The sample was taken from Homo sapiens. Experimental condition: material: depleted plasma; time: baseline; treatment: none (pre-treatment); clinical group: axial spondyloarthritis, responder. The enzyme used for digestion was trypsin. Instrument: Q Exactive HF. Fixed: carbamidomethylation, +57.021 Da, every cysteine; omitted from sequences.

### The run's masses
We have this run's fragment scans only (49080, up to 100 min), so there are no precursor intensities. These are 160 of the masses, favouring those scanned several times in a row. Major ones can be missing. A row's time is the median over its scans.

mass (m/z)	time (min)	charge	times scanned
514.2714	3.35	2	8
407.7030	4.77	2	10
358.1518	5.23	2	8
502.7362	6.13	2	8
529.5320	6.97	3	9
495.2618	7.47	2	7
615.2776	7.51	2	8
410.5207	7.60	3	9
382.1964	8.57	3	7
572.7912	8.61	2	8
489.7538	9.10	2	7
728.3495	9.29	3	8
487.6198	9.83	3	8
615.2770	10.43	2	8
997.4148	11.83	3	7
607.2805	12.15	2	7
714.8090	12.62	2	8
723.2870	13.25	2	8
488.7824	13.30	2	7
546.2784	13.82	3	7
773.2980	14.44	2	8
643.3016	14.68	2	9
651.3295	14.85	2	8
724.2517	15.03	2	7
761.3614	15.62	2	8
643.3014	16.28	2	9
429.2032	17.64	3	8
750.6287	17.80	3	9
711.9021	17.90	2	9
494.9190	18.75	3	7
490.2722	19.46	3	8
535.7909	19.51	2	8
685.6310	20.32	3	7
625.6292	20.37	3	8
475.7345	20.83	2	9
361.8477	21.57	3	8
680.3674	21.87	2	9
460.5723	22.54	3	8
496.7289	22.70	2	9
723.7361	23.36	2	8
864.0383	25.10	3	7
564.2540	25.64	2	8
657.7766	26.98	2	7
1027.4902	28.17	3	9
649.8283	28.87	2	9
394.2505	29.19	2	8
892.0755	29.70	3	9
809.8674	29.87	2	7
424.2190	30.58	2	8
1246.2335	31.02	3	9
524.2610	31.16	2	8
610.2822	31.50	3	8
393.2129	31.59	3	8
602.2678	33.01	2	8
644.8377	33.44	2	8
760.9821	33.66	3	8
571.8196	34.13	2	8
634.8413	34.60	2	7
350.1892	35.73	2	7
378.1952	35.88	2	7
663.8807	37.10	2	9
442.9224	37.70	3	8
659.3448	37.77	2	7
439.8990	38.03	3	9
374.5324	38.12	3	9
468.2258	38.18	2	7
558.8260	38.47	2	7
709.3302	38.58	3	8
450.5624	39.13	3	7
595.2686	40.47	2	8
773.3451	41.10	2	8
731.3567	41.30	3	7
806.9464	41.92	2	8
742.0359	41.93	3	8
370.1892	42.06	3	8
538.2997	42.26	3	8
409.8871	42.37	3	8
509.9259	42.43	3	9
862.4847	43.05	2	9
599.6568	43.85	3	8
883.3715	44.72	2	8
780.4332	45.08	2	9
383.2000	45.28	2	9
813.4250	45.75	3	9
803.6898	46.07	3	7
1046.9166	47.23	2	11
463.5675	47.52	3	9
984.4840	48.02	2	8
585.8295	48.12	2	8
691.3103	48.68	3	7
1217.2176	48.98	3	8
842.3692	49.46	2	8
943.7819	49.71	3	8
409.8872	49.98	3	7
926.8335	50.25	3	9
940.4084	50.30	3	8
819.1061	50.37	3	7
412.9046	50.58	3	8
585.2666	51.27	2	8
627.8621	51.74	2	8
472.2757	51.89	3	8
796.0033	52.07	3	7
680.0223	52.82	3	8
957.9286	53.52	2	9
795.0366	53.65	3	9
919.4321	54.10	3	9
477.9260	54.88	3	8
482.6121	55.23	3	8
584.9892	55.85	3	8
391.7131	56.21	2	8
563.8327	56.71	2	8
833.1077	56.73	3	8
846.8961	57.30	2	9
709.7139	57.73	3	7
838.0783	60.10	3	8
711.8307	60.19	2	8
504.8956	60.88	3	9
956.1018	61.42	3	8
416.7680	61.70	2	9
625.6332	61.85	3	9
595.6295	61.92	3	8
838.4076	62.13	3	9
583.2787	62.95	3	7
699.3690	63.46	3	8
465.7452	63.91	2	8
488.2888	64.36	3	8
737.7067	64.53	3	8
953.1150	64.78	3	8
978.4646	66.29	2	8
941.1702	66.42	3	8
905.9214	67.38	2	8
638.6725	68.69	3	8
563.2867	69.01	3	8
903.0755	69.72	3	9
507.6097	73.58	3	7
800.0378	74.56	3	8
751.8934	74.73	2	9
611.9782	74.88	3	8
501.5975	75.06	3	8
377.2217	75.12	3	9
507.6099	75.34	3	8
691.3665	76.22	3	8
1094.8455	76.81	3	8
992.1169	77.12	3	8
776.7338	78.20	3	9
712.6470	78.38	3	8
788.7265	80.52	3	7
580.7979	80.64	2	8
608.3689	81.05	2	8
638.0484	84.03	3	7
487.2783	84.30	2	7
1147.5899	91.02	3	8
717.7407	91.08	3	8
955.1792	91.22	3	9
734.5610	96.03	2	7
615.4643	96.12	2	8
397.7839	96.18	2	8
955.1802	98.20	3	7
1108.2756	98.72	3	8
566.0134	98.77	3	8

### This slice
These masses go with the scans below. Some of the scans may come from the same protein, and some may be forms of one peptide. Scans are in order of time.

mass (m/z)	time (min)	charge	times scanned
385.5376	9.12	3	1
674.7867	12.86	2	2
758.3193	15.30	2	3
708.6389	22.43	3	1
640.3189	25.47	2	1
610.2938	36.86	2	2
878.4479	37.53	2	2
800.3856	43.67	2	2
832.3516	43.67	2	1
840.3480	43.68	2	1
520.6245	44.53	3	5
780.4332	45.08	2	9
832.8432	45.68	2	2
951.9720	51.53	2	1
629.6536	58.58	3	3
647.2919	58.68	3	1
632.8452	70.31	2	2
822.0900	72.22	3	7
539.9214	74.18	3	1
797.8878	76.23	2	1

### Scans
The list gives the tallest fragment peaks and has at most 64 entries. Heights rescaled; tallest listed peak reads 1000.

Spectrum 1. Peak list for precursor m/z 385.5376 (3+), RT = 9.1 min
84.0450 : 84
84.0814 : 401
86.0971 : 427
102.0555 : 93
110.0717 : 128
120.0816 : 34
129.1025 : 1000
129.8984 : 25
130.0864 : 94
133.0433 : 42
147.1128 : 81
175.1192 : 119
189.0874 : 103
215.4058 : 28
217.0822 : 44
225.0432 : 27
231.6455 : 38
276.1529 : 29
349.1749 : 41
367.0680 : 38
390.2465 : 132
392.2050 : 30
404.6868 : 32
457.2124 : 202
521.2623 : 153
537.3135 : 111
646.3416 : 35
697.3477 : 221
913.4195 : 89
Assignments: 84.0450 (imm(E-H2O)), 84.0814 (imm(K-NH3)), 86.0971 (imm(L/I)), 102.0555 (imm(E)), 120.0816 (imm(F)), 133.0433 (imm(C(cam))), 175.1192 (y1), 189.0874 (int(SE-CO)), 217.0822 (int(SE)), 349.1749 (y5++), 390.2465 (y3), 404.6868 (y6-H2O++), 457.2124 (y7++), 521.2623 (y8++), 537.3135 (y4), 697.3477 (y5), 913.4195 (y7)
What it could be:
* LKSECFSKR (0.99)
Source protein: Attractin (ATRN, O75882)

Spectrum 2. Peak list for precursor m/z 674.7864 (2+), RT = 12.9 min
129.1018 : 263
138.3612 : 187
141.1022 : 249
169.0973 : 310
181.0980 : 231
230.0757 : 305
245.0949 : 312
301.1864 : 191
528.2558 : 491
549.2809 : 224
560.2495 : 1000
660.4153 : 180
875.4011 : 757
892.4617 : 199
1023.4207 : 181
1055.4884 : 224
Assignments: 129.1018 (y1-H2O), 230.0757 (b2), 245.0949 (int(PM(+15.99))), 528.2558 (y8-CH4SO++), 549.2809 (y4), 560.2495 (y8++), 875.4011 (y6)
What it could be:
* DNPM(+15.99)YYCNKK (0.90)
Source protein: Attractin (ATRN, O75882)

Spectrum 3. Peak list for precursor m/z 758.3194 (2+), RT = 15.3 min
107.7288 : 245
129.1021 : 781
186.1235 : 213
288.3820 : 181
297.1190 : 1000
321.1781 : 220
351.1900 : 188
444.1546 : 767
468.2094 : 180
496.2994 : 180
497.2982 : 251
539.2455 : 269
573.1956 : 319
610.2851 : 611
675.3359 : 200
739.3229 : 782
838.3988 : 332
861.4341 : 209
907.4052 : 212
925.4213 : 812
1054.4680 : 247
Assignments: 129.1021 (y1-H2O), 297.1190 (b3-H2O), 321.1781 (y3), 444.1546 (b4-H2O), 468.2094 (y4), 539.2455 (y5), 573.1956 (b5-H2O), 610.2851 (y6), 739.3229 (y7), 838.3988 (y8), 907.4052 (y9-H2O), 925.4213 (y9), 1054.4680 (y10)
What it could be:
* EGQM(+15.99)ESVEAAM(+15.99)SSK (0.99)
Source protein: Thyroxine-binding globulin (SERPINA7, P05543)

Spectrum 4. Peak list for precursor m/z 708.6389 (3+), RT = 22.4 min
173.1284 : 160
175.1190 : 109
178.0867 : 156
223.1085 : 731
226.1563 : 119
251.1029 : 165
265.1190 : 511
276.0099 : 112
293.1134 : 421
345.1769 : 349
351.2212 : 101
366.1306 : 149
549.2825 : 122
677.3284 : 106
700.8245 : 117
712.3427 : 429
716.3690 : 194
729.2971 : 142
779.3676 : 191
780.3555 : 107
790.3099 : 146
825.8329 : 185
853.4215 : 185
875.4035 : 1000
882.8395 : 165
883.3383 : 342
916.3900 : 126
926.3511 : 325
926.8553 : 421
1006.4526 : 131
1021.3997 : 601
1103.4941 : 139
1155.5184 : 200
Assignments: 226.1563 (int(PK)), 265.1190 (a2), 293.1134 (b2), 549.2825 (y4), 712.3427 (y5), 779.3676 (y12++), 875.4035 (y6), 916.3900 (y14++), 1006.4526 (y7), 1021.3997 (b8), 1103.4941 (y8)
What it could be:
* YENCPKDNPMYYCNKK (0.90)
Source protein: Attractin (ATRN, O75882)

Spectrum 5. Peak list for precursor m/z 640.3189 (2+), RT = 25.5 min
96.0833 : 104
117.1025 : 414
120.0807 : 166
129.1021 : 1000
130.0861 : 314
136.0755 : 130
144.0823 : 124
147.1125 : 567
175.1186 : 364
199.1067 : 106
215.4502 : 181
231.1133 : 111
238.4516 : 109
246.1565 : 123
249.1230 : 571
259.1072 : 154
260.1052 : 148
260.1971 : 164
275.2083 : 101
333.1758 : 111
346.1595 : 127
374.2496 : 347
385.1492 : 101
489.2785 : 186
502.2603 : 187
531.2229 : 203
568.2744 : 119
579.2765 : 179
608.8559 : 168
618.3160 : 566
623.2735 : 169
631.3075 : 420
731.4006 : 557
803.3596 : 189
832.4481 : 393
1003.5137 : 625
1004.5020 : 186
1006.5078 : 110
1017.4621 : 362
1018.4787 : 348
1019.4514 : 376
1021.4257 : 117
Assignments: 120.0807 (imm(F)), 175.1186 (y1), 246.1565 (y2), 249.1230 (a2), 259.1072 (b2-H2O), 374.2496 (y3), 489.2785 (y4), 502.2603 (y9++), 531.2229 (b5-H2O), 618.3160 (y5), 631.3075 (parent-H2O++), 731.4006 (y6), 832.4481 (y7), 1003.5137 (y9)
What it could be:
* EFGNTLEDKAR (0.99)
Source protein: Apolipoprotein C-I (APOC1, P02654)

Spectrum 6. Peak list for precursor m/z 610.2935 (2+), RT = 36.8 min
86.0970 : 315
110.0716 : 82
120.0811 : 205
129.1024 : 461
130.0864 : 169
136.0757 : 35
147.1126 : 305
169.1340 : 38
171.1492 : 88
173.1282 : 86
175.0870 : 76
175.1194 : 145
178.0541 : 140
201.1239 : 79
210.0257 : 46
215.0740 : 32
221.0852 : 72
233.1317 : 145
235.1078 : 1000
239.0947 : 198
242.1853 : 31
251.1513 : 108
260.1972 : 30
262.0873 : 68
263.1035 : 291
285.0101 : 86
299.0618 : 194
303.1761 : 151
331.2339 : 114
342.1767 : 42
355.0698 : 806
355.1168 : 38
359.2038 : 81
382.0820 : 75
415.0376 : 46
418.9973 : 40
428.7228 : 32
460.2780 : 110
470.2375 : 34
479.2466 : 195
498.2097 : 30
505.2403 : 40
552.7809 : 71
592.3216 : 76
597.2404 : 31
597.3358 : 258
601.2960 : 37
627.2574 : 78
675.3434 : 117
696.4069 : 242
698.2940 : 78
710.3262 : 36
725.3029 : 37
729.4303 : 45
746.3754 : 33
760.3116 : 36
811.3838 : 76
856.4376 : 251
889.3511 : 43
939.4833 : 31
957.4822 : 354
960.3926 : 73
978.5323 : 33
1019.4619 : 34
Assignments: 86.0970 (imm(L/I)), 110.0716 (imm(H)), 120.0811 (imm(F)), 129.1024 (y1-H2O), 130.0864 (y1-NH3), 147.1126 (y1), 235.1078 (a2), 242.1853 (y2-H2O), 260.1972 (y2), 262.0873 (int(TC)), 263.1035 (b2), 331.2339 (y3), 428.7228 (y7++), 460.2780 (y4), 470.2375 (y8-H2O++), 479.2466 (y8++), 552.7809 (y9++), 597.3358 (y5), 696.4069 (y6), 760.3116 (b6), 856.4376 (y7), 889.3511 (b7), 939.4833 (y8-H2O), 957.4822 (y8), 960.3926 (b8)
What it could be:
* DFTCVHQ(+0.98)ALK (0.99)
Source protein: Plasma protease C1 inhibitor (SERPING1, P05155)

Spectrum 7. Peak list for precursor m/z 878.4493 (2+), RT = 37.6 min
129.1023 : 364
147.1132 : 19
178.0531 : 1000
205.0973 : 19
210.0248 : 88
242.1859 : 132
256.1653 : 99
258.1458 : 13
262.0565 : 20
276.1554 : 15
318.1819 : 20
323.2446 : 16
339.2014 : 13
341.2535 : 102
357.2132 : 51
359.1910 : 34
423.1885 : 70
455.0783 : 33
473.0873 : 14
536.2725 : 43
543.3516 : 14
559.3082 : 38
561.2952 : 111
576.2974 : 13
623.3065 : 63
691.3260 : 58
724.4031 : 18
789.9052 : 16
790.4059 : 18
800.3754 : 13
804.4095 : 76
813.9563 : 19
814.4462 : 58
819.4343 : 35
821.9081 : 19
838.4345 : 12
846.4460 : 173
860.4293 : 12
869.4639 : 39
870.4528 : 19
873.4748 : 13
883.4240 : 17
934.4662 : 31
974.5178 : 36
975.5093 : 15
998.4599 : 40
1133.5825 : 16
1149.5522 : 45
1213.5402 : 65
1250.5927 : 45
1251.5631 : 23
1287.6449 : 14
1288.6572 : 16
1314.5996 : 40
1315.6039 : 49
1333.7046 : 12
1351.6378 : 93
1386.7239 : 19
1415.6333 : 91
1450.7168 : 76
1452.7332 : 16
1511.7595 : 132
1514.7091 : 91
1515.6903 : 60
Assignments: 129.1023 (y1-H2O), 147.1132 (y1), 242.1859 (b2), 258.1458 (y2-H2O), 276.1554 (y2), 323.2446 (b3-H2O), 341.2535 (b3), 359.1910 (y3-CH4SO), 423.1885 (y3), 536.2725 (y4), 543.3516 (b5), 559.3082 (y5-CH4SO), 623.3065 (y5), 789.9052 (y14-CH4SO++), 790.4059 (y14-CH4SO++ isotope), 821.9081 (y14++), 846.4460 (parent-CH4SO++), 873.4748 (b8), 883.4240 (y7), 998.4599 (y8), 1133.5825 (b10), 1149.5522 (y10-CH4SO), 1213.5402 (y10), 1250.5927 (y11-CH4SO), 1314.5996 (y11), 1315.6039 (y11 isotope), 1333.7046 (b12), 1351.6378 (y12-CH4SO), 1415.6333 (y12), 1450.7168 (y13-CH4SO), 1514.7091 (y13)
What it could be:
* IKVTTSQDM(+15.99)LSIM(+15.99)EK (0.99)
Source protein: Plasma protease C1 inhibitor (SERPING1, P05155)

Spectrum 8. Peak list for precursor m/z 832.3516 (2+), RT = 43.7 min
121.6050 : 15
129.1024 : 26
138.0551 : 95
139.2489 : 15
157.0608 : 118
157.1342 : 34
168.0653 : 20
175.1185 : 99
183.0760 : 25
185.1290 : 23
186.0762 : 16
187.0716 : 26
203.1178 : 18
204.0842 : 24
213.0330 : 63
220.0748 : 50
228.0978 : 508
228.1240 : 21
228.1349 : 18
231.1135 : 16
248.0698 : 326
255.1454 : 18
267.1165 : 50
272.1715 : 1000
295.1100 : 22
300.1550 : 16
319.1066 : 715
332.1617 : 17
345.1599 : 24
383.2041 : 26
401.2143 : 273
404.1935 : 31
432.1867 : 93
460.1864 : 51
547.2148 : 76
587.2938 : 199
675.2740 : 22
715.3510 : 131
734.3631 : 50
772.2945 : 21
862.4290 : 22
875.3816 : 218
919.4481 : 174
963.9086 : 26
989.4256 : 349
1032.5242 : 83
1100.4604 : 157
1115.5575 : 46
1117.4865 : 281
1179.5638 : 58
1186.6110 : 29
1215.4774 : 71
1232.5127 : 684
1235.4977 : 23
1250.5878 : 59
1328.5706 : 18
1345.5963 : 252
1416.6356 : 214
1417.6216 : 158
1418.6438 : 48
Assignments: 157.1342 (int(AL-CO)), 175.1185 (y1), 185.1290 (int(AL)), 220.0748 (a2), 248.0698 (b2), 255.1454 (y2-NH3), 272.1715 (y2), 300.1550 (int(ALD)), 319.1066 (b3), 345.1599 (int(CAL)), 383.2041 (y3-H2O), 401.2143 (y3), 404.1935 (a4), 432.1867 (b4), 460.1864 (int(CALD)), 547.2148 (b5), 587.2938 (y4), 675.2740 (b6), 715.3510 (y5), 772.2945 (b7-NH3), 875.3816 (y6), 989.4256 (y7), 1100.4604 (y8-NH3), 1117.4865 (y8), 1215.4774 (y9-NH3), 1232.5127 (y9), 1328.5706 (y10-NH3), 1345.5963 (y10), 1416.6356 (y11)
What it could be:
* SCALDQNCQWEPR (0.99)
Source protein: Attractin (ATRN, O75882)

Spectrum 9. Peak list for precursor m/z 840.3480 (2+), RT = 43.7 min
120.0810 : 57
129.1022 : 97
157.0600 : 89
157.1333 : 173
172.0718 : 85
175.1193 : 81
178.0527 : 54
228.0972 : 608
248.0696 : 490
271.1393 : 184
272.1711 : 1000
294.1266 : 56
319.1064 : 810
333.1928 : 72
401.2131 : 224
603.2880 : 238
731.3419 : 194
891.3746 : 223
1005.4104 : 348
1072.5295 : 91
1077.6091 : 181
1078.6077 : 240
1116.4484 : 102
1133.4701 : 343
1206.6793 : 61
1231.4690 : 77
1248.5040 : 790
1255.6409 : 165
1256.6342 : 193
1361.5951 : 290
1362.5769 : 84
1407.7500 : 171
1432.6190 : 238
Against scan 8, this peptide measures about 15.99 Da heavier. The peaks in common include scan 8's b2, b3, y1, y2 and y3. Moved by the same mass: that scan's y4 to 603.2880, y5 to 731.3419, y6 to 891.3746, y7 to 1005.4104, y8 to 1133.4701.
Assignments: 175.1193 (y1), 248.0696 (b2), 272.1711 (y2), 319.1064 (b3), 401.2131 (y3), 603.2880 (y4), 731.3419 (y5), 891.3746 (y6), 1005.4104 (y7), 1116.4484 (y8-NH3), 1133.4701 (y8), 1231.4690 (y9-NH3), 1248.5040 (y9), 1361.5951 (y10), 1432.6190 (y11)
What it could be:
* SCALDQNCQW(+15.99)EPR (0.90)
Source protein: Attractin (ATRN, O75882)

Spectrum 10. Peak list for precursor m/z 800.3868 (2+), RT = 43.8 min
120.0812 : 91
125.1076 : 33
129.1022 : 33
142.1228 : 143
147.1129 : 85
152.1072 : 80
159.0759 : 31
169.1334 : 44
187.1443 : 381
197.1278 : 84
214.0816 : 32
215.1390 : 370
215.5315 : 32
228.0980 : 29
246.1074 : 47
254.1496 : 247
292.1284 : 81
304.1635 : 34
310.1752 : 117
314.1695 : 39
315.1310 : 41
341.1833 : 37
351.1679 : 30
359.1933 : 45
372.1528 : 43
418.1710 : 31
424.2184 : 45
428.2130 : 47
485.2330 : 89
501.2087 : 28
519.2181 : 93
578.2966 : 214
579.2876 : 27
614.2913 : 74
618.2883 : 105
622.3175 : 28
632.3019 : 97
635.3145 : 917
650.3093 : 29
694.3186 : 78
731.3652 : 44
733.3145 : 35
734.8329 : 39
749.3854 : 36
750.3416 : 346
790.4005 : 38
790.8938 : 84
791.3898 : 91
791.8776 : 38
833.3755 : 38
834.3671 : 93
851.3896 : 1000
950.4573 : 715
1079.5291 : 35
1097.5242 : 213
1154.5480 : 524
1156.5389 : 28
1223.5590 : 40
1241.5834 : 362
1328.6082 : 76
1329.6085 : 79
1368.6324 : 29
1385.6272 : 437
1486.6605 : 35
Assignments: 120.0812 (imm(F)), 129.1022 (y1-H2O), 147.1129 (y1), 159.0759 (int(TG)), 187.1443 (a2), 197.1278 (b2-H2O), 215.1390 (b2), 228.0980 (int(TGS-H2O)), 246.1074 (int(TGS)), 254.1496 (b3-H2O), 292.1284 (int(SGF)), 304.1635 (int(GFV)), 310.1752 (y2), 341.1833 (b4-H2O), 359.1933 (b4), 424.2184 (y3), 428.2130 (b5-H2O), 485.2330 (b6-H2O), 578.2966 (y5), 618.2883 (y6-NH3), 622.3175 (a7), 632.3019 (b7-H2O), 635.3145 (y6), 650.3093 (b7), 731.3652 (b8-H2O), 733.3145 (y7-NH3), 734.8329 (y15-H2O++), 749.3854 (b8), 750.3416 (y7), 791.3898 (parent-H2O++), 791.8776 (parent-NH3++), 833.3755 (y8-H2O), 834.3671 (y8-NH3), 851.3896 (y8), 950.4573 (y9), 1079.5291 (y10-H2O), 1097.5242 (y10), 1154.5480 (y11), 1223.5590 (y12-H2O), 1241.5834 (y12), 1328.6082 (y13), 1329.6085 (y13 isotope), 1385.6272 (y14)
What it could be:
* LTGSSGFVTDGPGNYK (0.99)
Source protein: Attractin (ATRN, O75882)

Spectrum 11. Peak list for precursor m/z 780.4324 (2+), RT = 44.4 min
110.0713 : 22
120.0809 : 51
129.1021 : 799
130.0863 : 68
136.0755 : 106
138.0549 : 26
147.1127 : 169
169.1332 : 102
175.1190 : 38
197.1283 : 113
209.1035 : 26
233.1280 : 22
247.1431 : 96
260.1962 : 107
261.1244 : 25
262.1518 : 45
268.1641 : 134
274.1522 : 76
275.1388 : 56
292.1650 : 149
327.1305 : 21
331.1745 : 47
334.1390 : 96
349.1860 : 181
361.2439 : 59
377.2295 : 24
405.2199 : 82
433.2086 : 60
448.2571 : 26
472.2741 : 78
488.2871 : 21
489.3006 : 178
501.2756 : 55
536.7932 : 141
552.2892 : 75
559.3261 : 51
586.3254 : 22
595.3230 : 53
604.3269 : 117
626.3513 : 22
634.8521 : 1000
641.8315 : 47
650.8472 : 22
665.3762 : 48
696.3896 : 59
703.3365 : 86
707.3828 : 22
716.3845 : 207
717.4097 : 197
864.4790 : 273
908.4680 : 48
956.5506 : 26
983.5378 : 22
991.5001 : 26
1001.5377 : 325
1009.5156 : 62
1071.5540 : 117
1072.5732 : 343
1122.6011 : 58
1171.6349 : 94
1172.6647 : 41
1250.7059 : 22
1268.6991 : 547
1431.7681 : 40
Assignments: 110.0713 (imm(H)), 120.0809 (imm(F)), 129.1021 (y1-H2O), 130.0863 (y1-NH3), 136.0755 (imm(Y)), 147.1127 (y1), 169.1332 (int(PV-CO)), 197.1283 (int(PV)), 209.1035 (int(AH)), 233.1280 (int(YP-CO)), 260.1962 (y2), 261.1244 (int(YP)), 268.1641 (int(PVA)), 274.1522 (b2-H2O), 275.1388 (b2-NH3), 292.1650 (b2), 361.2439 (y3), 472.2741 (y4-NH3), 488.2871 (b4), 489.3006 (y4), 501.2756 (y8++), 536.7932 (y9++), 552.2892 (int(PVAHF)), 559.3261 (b5), 586.3254 (y10++), 604.3269 (y5), 626.3513 (y11-NH3++), 634.8521 (y11++), 641.8315 (b11-H2O++), 650.8472 (b11++), 665.3762 (int(PVAHFI)), 696.3896 (b6), 707.3828 (b12++), 716.3845 (y12++), 717.4097 (y6), 864.4790 (y7), 956.5506 (b8), 983.5378 (y8-H2O), 1001.5377 (y8), 1071.5540 (b9), 1072.5732 (y9), 1171.6349 (y10), 1250.7059 (y11-H2O), 1268.6991 (y11), 1431.7681 (y12)
What it could be:
* KYPVAHFIDQTLK (0.99)
Source protein: Plasma protease C1 inhibitor (SERPING1, P05155)

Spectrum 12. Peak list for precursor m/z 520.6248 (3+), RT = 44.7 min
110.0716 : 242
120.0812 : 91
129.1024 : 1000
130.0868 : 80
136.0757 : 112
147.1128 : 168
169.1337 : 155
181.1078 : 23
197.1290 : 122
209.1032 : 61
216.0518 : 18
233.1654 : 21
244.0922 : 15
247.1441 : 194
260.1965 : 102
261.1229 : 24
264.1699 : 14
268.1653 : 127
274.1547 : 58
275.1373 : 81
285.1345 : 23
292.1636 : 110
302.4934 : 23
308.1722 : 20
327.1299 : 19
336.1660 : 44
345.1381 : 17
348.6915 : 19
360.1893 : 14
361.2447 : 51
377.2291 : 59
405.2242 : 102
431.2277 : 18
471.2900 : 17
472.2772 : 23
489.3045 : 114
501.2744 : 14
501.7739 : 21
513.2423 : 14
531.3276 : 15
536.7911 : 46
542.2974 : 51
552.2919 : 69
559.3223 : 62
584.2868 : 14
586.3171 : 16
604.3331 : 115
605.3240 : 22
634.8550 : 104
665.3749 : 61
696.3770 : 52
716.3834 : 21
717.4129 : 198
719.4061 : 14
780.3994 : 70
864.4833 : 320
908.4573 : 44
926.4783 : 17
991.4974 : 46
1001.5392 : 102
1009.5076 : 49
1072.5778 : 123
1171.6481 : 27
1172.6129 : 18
Same neutral mass as scan 11, at another charge and at about the same time. The peaks in common include scan 11's y7, y8, y8++, y9, y9++, y10, y11++ and y12++.
Assignments: 110.0716 (imm(H)), 120.0812 (imm(F)), 129.1024 (y1-H2O), 130.0868 (y1-NH3), 136.0757 (imm(Y)), 147.1128 (y1), 169.1337 (int(PV-CO)), 181.1078 (int(AH-CO)), 197.1290 (int(PV)), 209.1032 (int(AH)), 244.0922 (int(DQ)), 260.1965 (y2), 261.1229 (int(YP)), 264.1699 (a2), 268.1653 (int(PVA)), 274.1547 (b2-H2O), 275.1373 (b2-NH3), 285.1345 (int(HF)), 292.1636 (b2), 308.1722 (int(VAH)), 327.1299 (int(DQT-H2O)), 345.1381 (int(DQT)), 348.6915 (b6++), 360.1893 (int(YPV)), 361.2447 (y3), 405.2242 (int(PVAH)), 431.2277 (int(YPVA)), 471.2900 (y4-H2O), 472.2772 (y4-NH3), 489.3045 (y4), 501.2744 (y8++), 513.2423 (int(HFID)), 531.3276 (a5), 536.7911 (y9++), 542.2974 (b5-NH3), 552.2919 (int(PVAHF)), 559.3223 (b5), 604.3331 (y5), 634.8550 (y11++), 665.3749 (int(PVAHFI)), 696.3770 (b6), 716.3834 (y12++), 717.4129 (y6), 864.4833 (y7), 1001.5392 (y8), 1072.5778 (y9), 1171.6481 (y10)
What it could be:
* KYPVAHFIDQTLK (0.99)
Source protein: Plasma protease C1 inhibitor (SERPING1, P05155)

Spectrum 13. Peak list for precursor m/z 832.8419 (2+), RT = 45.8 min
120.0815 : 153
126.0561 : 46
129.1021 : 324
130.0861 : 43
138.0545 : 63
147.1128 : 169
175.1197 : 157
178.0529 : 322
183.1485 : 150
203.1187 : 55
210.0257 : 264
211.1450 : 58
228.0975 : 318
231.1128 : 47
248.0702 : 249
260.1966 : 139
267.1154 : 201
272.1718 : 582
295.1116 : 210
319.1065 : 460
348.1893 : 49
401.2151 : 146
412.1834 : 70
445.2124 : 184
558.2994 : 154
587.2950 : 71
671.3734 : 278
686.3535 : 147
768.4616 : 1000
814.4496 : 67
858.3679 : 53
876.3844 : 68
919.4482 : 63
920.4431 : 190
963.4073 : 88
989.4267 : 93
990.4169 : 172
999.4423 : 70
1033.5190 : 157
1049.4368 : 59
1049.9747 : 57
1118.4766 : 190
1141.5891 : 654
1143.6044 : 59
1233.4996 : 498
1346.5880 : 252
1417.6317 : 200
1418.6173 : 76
Against scan 8, this peptide measures about 0.98 Da heavier. Recurring here: scan 8's b2, b3, y1, y2, y3 and y4. Moved by the same mass: that scan's y7 to 990.4169, y8 to 1118.4766, y9 to 1233.4996, y10 to 1346.5880, y11 to 1417.6317.
Assignments: 175.1197 (y1), 248.0702 (b2), 272.1718 (y2), 319.1065 (b3), 401.2151 (y3), 587.2950 (y4), 858.3679 (y6-H2O), 990.4169 (y7), 1118.4766 (y8), 1233.4996 (y9), 1346.5880 (y10), 1417.6317 (y11)
What it could be:
* SCALDQNCQ(+0.98)WEPR (0.70)
* SCALDQ(+0.98)NCQWEPR (0.15)
* SCALDQN(+0.98)CQWEPR (0.10)
The doubt is over which residue is modified.
Source protein: Attractin (ATRN, O75882)

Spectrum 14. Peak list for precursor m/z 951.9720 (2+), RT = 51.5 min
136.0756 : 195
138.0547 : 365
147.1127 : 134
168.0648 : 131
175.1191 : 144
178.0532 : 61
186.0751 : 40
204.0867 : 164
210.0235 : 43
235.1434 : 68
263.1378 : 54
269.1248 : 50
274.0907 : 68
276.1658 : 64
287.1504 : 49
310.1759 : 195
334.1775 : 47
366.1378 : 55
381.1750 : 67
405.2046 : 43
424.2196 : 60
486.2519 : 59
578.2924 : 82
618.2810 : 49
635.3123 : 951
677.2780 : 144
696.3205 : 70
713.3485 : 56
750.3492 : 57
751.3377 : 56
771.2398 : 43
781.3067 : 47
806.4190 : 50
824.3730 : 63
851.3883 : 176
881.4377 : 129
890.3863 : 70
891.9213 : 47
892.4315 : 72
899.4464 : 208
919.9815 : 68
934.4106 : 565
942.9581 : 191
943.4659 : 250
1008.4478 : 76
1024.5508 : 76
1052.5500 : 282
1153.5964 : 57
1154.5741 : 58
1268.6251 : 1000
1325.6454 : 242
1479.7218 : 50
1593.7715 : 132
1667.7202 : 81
Relative to scan 10, the neutral mass is about 303.17 Da heavier. The peaks in common include scan 10's y1, y2, y3, y5, y6 and y8. Shifted by that mass: that scan's b8 to 1052.5500 (b10 here).
Assignments: 136.0756 (imm(Y)), 147.1127 (y1), 269.1248 (int(PGN)), 287.1504 (b2-NH3), 310.1759 (y2), 424.2196 (y3), 578.2924 (y5), 635.3123 (y6), 806.4190 (b8), 851.3883 (y8), 942.9581 (parent-H2O++), 943.4659 (parent-H2O++ isotope), 1024.5508 (a10), 1052.5500 (b10), 1153.5964 (b11), 1268.6251 (b12), 1325.6454 (b13), 1479.7218 (b15), 1593.7715 (b16)
What it could be:
* FRLTGSSGFVTDGPGNYK (0.90)
Source protein: Attractin (ATRN, O75882)

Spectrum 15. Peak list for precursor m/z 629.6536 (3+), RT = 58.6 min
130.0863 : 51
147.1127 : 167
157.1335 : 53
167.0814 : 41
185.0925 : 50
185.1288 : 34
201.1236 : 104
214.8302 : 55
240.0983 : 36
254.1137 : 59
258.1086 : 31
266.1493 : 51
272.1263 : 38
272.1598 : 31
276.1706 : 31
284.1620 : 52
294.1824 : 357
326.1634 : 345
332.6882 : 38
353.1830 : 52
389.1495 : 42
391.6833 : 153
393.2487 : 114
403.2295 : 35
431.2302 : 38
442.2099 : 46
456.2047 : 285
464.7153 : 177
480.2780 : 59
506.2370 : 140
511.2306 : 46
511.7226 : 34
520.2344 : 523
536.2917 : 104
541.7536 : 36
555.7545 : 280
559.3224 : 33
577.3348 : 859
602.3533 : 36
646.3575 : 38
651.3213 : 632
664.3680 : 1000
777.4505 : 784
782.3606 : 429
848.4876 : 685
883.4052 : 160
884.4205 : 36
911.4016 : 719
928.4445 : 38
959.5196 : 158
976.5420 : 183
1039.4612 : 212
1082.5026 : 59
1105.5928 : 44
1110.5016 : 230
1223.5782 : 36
Assignments: 130.0863 (y1-NH3), 147.1127 (y1), 157.1335 (int(AL-CO)), 167.0814 (int(SP-H2O)), 185.0925 (int(SP)), 185.1288 (int(AL)), 201.1236 (int(LS)), 240.0983 (int(EQ-H2O)), 254.1137 (int(SPS-H2O)), 258.1086 (int(EQ)), 266.1493 (int(PSV-H2O)), 272.1263 (int(SPS)), 272.1598 (int(ALS)), 276.1706 (y2-H2O), 284.1620 (int(PSV)), 294.1824 (y2), 326.1634 (b5++), 332.6882 (y6++), 389.1495 (int(MEQ)), 391.6833 (b6++), 393.2487 (y3), 431.2302 (int(PSVF)), 456.2047 (b7++), 480.2780 (y4), 511.2306 (b8-H2O++), 511.7226 (b8-NH3++), 520.2344 (b8++), 536.2917 (b4), 555.7545 (b9++), 559.3224 (y5-H2O), 577.3348 (y5), 646.3575 (y6-H2O), 651.3213 (b5), 664.3680 (y6), 777.4505 (y7), 782.3606 (b6), 848.4876 (y8), 883.4052 (a7), 911.4016 (b7), 959.5196 (y9-NH3), 976.5420 (y9), 1039.4612 (b8), 1082.5026 (a9), 1105.5928 (y10), 1110.5016 (b9), 1223.5782 (b10)
What it could be:
* HRLEDMEQALSPSVFK (0.99)
Source protein: Plasma protease C1 inhibitor (SERPING1, P05155)

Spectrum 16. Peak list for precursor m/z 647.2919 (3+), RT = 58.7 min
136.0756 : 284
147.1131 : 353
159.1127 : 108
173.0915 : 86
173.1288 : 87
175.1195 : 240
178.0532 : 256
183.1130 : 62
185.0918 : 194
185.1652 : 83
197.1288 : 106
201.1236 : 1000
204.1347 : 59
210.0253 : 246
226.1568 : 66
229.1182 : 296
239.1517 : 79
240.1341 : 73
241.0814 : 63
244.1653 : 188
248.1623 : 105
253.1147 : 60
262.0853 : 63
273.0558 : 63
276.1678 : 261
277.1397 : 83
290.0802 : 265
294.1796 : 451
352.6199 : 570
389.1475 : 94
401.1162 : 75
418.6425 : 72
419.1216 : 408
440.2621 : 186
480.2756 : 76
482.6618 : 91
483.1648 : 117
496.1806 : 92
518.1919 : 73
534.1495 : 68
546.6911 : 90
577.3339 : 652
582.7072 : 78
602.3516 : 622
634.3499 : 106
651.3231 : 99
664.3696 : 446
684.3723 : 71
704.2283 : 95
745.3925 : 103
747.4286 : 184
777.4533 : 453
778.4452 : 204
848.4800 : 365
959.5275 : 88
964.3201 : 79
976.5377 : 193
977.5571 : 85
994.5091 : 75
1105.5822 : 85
Against scan 15, this peptide measures about 52.91 Da heavier. Shared peaks include scan 15's y2, y4, y5, y6, y7, y8, y9 and y10. Shifted by that mass, divided by the ion's charge: that scan's b5 to 704.2283, b5++ to 352.6199, b7 to 964.3201, b7++ to 482.6618, b8++ to 546.6911.
Assignments: 147.1131 (y1), 197.1288 (y3++), 277.1397 (b2-NH3), 294.1796 (y2), 352.6199 (b5++), 389.1475 (int(MEQ)), 480.2756 (y4), 482.6618 (b7++), 546.6911 (b8++), 577.3339 (y5), 664.3696 (y6), 704.2283 (b5), 777.4533 (y7), 848.4800 (y8), 959.5275 (y9-NH3), 964.3201 (b7), 976.5377 (y9), 1105.5822 (y10)
What it could be:
* HRLEDMEQALSPSVFK + an iron(III) ion in place of three protons (+52.911 Da) (site open) (0.90)
Source protein: Plasma protease C1 inhibitor (SERPING1, P05155)

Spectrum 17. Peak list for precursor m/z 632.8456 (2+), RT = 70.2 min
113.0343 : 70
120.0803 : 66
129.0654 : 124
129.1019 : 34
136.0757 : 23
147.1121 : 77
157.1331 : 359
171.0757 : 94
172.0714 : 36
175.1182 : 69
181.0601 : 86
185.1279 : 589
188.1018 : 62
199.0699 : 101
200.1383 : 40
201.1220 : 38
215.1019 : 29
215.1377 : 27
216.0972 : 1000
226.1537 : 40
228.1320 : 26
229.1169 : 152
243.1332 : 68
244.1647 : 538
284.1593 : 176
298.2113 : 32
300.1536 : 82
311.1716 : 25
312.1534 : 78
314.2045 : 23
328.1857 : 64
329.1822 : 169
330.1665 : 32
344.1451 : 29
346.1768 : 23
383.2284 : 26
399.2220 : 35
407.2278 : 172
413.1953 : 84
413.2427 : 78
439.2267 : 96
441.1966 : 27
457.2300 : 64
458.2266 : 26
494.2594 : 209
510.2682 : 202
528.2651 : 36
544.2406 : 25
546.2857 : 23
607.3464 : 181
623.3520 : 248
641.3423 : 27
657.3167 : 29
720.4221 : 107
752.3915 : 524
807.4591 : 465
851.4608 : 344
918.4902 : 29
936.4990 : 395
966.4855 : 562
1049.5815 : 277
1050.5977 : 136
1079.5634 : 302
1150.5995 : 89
Assignments: 129.1019 (y1-H2O), 136.0757 (imm(Y)), 147.1121 (y1), 188.1018 (a2), 199.0699 (b2-NH3), 200.1383 (int(NL-CO)), 201.1220 (int(SI)), 215.1377 (int(LE-CO)), 216.0972 (b2), 226.1537 (y2-H2O), 228.1320 (int(NL)), 243.1332 (int(LE)), 244.1647 (y2), 311.1716 (b3-H2O), 312.1534 (b3-NH3), 314.2045 (int(SIL)), 329.1822 (b3), 330.1665 (int(LES)), 407.2278 (y3), 441.1966 (b4-NH3), 458.2266 (b4), 494.2594 (y4), 607.3464 (y5), 720.4221 (y6), 807.4591 (y7), 918.4902 (y8-H2O), 936.4990 (y8), 1049.5815 (y9)
What it could be:
* TNLESILSYPK (0.99)
Source protein: Plasma protease C1 inhibitor (SERPING1, P05155)

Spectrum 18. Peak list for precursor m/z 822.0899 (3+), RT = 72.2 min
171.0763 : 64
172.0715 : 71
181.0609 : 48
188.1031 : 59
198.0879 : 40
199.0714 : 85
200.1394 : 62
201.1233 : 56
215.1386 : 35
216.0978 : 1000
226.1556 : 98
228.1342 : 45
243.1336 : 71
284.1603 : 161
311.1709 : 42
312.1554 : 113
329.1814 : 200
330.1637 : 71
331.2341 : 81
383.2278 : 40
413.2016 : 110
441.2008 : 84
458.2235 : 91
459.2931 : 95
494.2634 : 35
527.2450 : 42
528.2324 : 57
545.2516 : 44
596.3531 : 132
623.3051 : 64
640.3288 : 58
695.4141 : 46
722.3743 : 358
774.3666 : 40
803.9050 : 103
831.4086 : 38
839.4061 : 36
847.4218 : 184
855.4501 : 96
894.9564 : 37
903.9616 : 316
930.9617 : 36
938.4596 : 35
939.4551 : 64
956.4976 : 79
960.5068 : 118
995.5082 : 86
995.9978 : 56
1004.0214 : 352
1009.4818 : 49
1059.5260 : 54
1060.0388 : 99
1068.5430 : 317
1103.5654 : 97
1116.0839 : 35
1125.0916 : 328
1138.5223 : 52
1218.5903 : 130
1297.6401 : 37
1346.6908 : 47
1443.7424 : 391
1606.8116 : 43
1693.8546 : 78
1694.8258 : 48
Compared with scan 17, the neutral mass is about 1199.57 Da heavier. Shared peaks include that scan's b2, b3 and b4. Shifted by that mass: scan 17's y1 to 1346.6908 (y11 here), y2 to 1443.7424 (y12 here), y3 to 1606.8116 (y13 here).
Assignments: 188.1031 (a2), 198.0879 (b2-H2O), 199.0714 (b2-NH3), 200.1394 (int(NL-CO)), 201.1233 (int(SI)), 215.1386 (int(LE-CO)), 216.0978 (b2), 226.1556 (int(PK)), 228.1342 (int(NL)), 243.1336 (int(LE)), 311.1709 (b3-H2O), 312.1554 (b3-NH3), 329.1814 (b3), 330.1637 (int(LES)), 331.2341 (y3), 441.2008 (b4-NH3), 458.2235 (b4), 459.2931 (y4), 527.2450 (b5-H2O), 528.2324 (b5-NH3), 545.2516 (b5), 596.3531 (y5), 640.3288 (b6-H2O), 695.4141 (y6), 722.3743 (y12++), 803.9050 (y13++), 847.4218 (y14++), 855.4501 (y7), 894.9564 (y15-H2O++), 903.9616 (y15++), 956.4976 (y8), 960.5068 (y16++), 995.5082 (y17-NH3++), 1004.0214 (y17++), 1060.0388 (y18-NH3++), 1068.5430 (y18++), 1103.5654 (y9), 1116.0839 (y19-H2O++), 1125.0916 (y19++), 1218.5903 (y10), 1346.6908 (y11), 1443.7424 (y12), 1606.8116 (y13)
What it could be:
* TNLESILSYPKDFTCVHQALK (0.99)
Source protein: Plasma protease C1 inhibitor (SERPING1, P05155)

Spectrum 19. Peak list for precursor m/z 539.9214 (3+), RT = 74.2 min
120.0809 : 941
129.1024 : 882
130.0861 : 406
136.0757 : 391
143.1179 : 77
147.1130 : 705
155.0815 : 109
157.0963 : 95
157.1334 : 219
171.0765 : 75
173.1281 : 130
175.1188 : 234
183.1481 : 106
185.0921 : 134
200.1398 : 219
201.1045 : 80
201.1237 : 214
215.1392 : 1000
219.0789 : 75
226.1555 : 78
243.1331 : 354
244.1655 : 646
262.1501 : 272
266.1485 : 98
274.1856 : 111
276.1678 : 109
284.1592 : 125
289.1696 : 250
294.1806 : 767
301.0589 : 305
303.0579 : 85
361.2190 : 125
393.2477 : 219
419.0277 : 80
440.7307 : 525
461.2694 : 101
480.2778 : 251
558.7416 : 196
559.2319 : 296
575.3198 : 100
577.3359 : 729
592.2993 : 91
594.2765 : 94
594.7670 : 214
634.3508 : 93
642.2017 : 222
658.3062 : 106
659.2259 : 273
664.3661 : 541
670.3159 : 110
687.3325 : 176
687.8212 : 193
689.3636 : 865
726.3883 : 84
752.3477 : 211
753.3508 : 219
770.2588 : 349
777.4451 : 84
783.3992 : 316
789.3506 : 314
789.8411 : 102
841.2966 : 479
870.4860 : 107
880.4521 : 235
Compared with scan 15, this peptide measures about 269.20 Da lighter. Recurring here: scan 15's y1, y2, y3, y4, y5, y6 and y7. Shifted by that mass: scan 15's b7 to 642.2017 (b5 here), b8 to 770.2588 (b6 here), b9 to 841.2966 (b7 here).
Assignments: 120.0809 (imm(F)), 129.1024 (y1-H2O), 130.0861 (y1-NH3), 147.1130 (y1), 157.0963 (int(SP-CO)), 173.1281 (int(LS-CO)), 185.0921 (int(SP)), 201.1237 (int(LS)), 215.1392 (a2), 243.1331 (b2), 266.1485 (int(PSV-H2O)), 276.1678 (y2-H2O), 284.1592 (int(PSV)), 289.1696 (y5++), 294.1806 (y2), 393.2477 (y3), 480.2778 (y4), 577.3359 (y5), 642.2017 (b5), 664.3661 (y6), 770.2588 (b6), 777.4451 (y7), 841.2966 (b7)
What it could be:
* LEDMEQALSPSVFK and an aluminium ion in place of three protons (+23.958 Da), position not fixed by the fragments (0.90)
Source protein: Plasma protease C1 inhibitor (SERPING1, P05155)

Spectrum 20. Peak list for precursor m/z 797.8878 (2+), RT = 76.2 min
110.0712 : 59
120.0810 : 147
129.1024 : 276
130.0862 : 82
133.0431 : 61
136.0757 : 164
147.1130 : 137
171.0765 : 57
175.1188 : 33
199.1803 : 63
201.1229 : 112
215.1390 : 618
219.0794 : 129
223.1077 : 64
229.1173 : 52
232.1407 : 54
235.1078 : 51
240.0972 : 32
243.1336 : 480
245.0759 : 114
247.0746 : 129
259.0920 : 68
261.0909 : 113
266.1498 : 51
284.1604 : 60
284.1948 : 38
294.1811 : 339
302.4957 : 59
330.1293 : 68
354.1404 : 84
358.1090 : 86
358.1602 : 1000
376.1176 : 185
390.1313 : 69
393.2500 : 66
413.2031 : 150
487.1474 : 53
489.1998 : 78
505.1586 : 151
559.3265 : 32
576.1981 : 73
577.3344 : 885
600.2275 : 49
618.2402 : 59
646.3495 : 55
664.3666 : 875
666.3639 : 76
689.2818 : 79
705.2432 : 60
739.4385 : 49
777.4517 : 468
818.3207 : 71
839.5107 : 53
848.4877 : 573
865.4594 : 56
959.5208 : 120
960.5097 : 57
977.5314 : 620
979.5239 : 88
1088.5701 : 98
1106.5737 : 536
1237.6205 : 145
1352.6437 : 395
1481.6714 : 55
Against scan 19, the neutral mass is about 22.98 Da lighter. Shared peaks include scan 19's b2, y1, y2, y3, y5, y6 and y7. Shifted by that mass: scan 19's b7 to 818.3207.
Assignments: 120.0810 (imm(F)), 129.1024 (y1-H2O), 130.0862 (y1-NH3), 147.1130 (y1), 201.1229 (int(LS)), 215.1390 (a2), 219.0794 (int(DM-CO)), 243.1336 (b2), 245.0759 (int(ED)), 247.0746 (int(DM)), 259.0920 (int(EQ(+0.98))), 261.0909 (int(ME)), 266.1498 (int(PSV-H2O)), 284.1604 (int(PSV)), 294.1811 (y2), 330.1293 (int(EQ(+0.98)A)), 358.1090 (int(EDM-H2O)), 358.1602 (b3), 376.1176 (int(EDM)), 390.1313 (int(MEQ(+0.98))), 393.2500 (y3), 489.1998 (b4), 505.1586 (int(EDME)), 559.3265 (y5-H2O), 577.3344 (y5), 600.2275 (b5-H2O), 618.2402 (b5), 646.3495 (y6-H2O), 664.3666 (y6), 777.4517 (y7), 818.3207 (b7), 848.4877 (y8), 959.5208 (y9-H2O), 960.5097 (y9-NH3), 977.5314 (y9), 1088.5701 (y10-H2O), 1106.5737 (y10), 1237.6205 (y11), 1352.6437 (y12), 1481.6714 (y13)
What it could be:
* LEDMEQ(+0.98)ALSPSVFK (0.99)
Source protein: Plasma protease C1 inhibitor (SERPING1, P05155)

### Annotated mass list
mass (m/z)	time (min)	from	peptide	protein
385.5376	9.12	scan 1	LKSECFSKR	ATRN
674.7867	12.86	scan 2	DNPM(+15.99)YYCNKK	ATRN
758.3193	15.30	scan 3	EGQM(+15.99)ESVEAAM(+15.99)SSK	SERPINA7
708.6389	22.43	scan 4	YENCPKDNPMYYCNKK	ATRN
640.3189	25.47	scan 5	EFGNTLEDKAR	APOC1
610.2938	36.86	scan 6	DFTCVHQ(+0.98)ALK	SERPING1
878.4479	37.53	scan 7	IKVTTSQDM(+15.99)LSIM(+15.99)EK	SERPING1
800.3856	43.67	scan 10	LTGSSGFVTDGPGNYK	ATRN
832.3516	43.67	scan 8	SCALDQNCQWEPR	ATRN
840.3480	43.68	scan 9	SCALDQNCQW(+15.99)EPR	ATRN
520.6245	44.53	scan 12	KYPVAHFIDQTLK	SERPING1
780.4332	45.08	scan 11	KYPVAHFIDQTLK	SERPING1
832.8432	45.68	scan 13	SCALDQNCQ(+0.98)WEPR (site uncertain)	ATRN
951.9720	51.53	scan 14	FRLTGSSGFVTDGPGNYK	ATRN
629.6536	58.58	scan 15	HRLEDMEQALSPSVFK	SERPING1
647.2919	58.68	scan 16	HRLEDMEQALSPSVFK plus an iron(III) ion in place of three protons (+52.911 Da), site not determined	SERPING1
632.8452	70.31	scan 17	TNLESILSYPK	SERPING1
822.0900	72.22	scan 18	TNLESILSYPKDFTCVHQALK	SERPING1
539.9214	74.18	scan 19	LEDMEQALSPSVFK, carrying an aluminium ion in place of three protons (+23.958 Da) at an undetermined site	SERPING1
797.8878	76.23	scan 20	LEDMEQ(+0.98)ALSPSVFK	SERPING1

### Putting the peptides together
- Scans 1, 2, 4, 8, 9, 10, 13 and 14: 6 peptides of Attractin (ATRN, O75882). These scans cover residues 136-153, 689-697, 744-759 and 764-776 of its 1429 residues.
- Scans 6, 7, 11, 12, 15, 16, 17, 18, 19 and 20: 7 peptides of Plasma protease C1 inhibitor (SERPING1, P05155). These scans cover residues 191-211, 329-341, 365-380 and 401-415 of its 500 residues.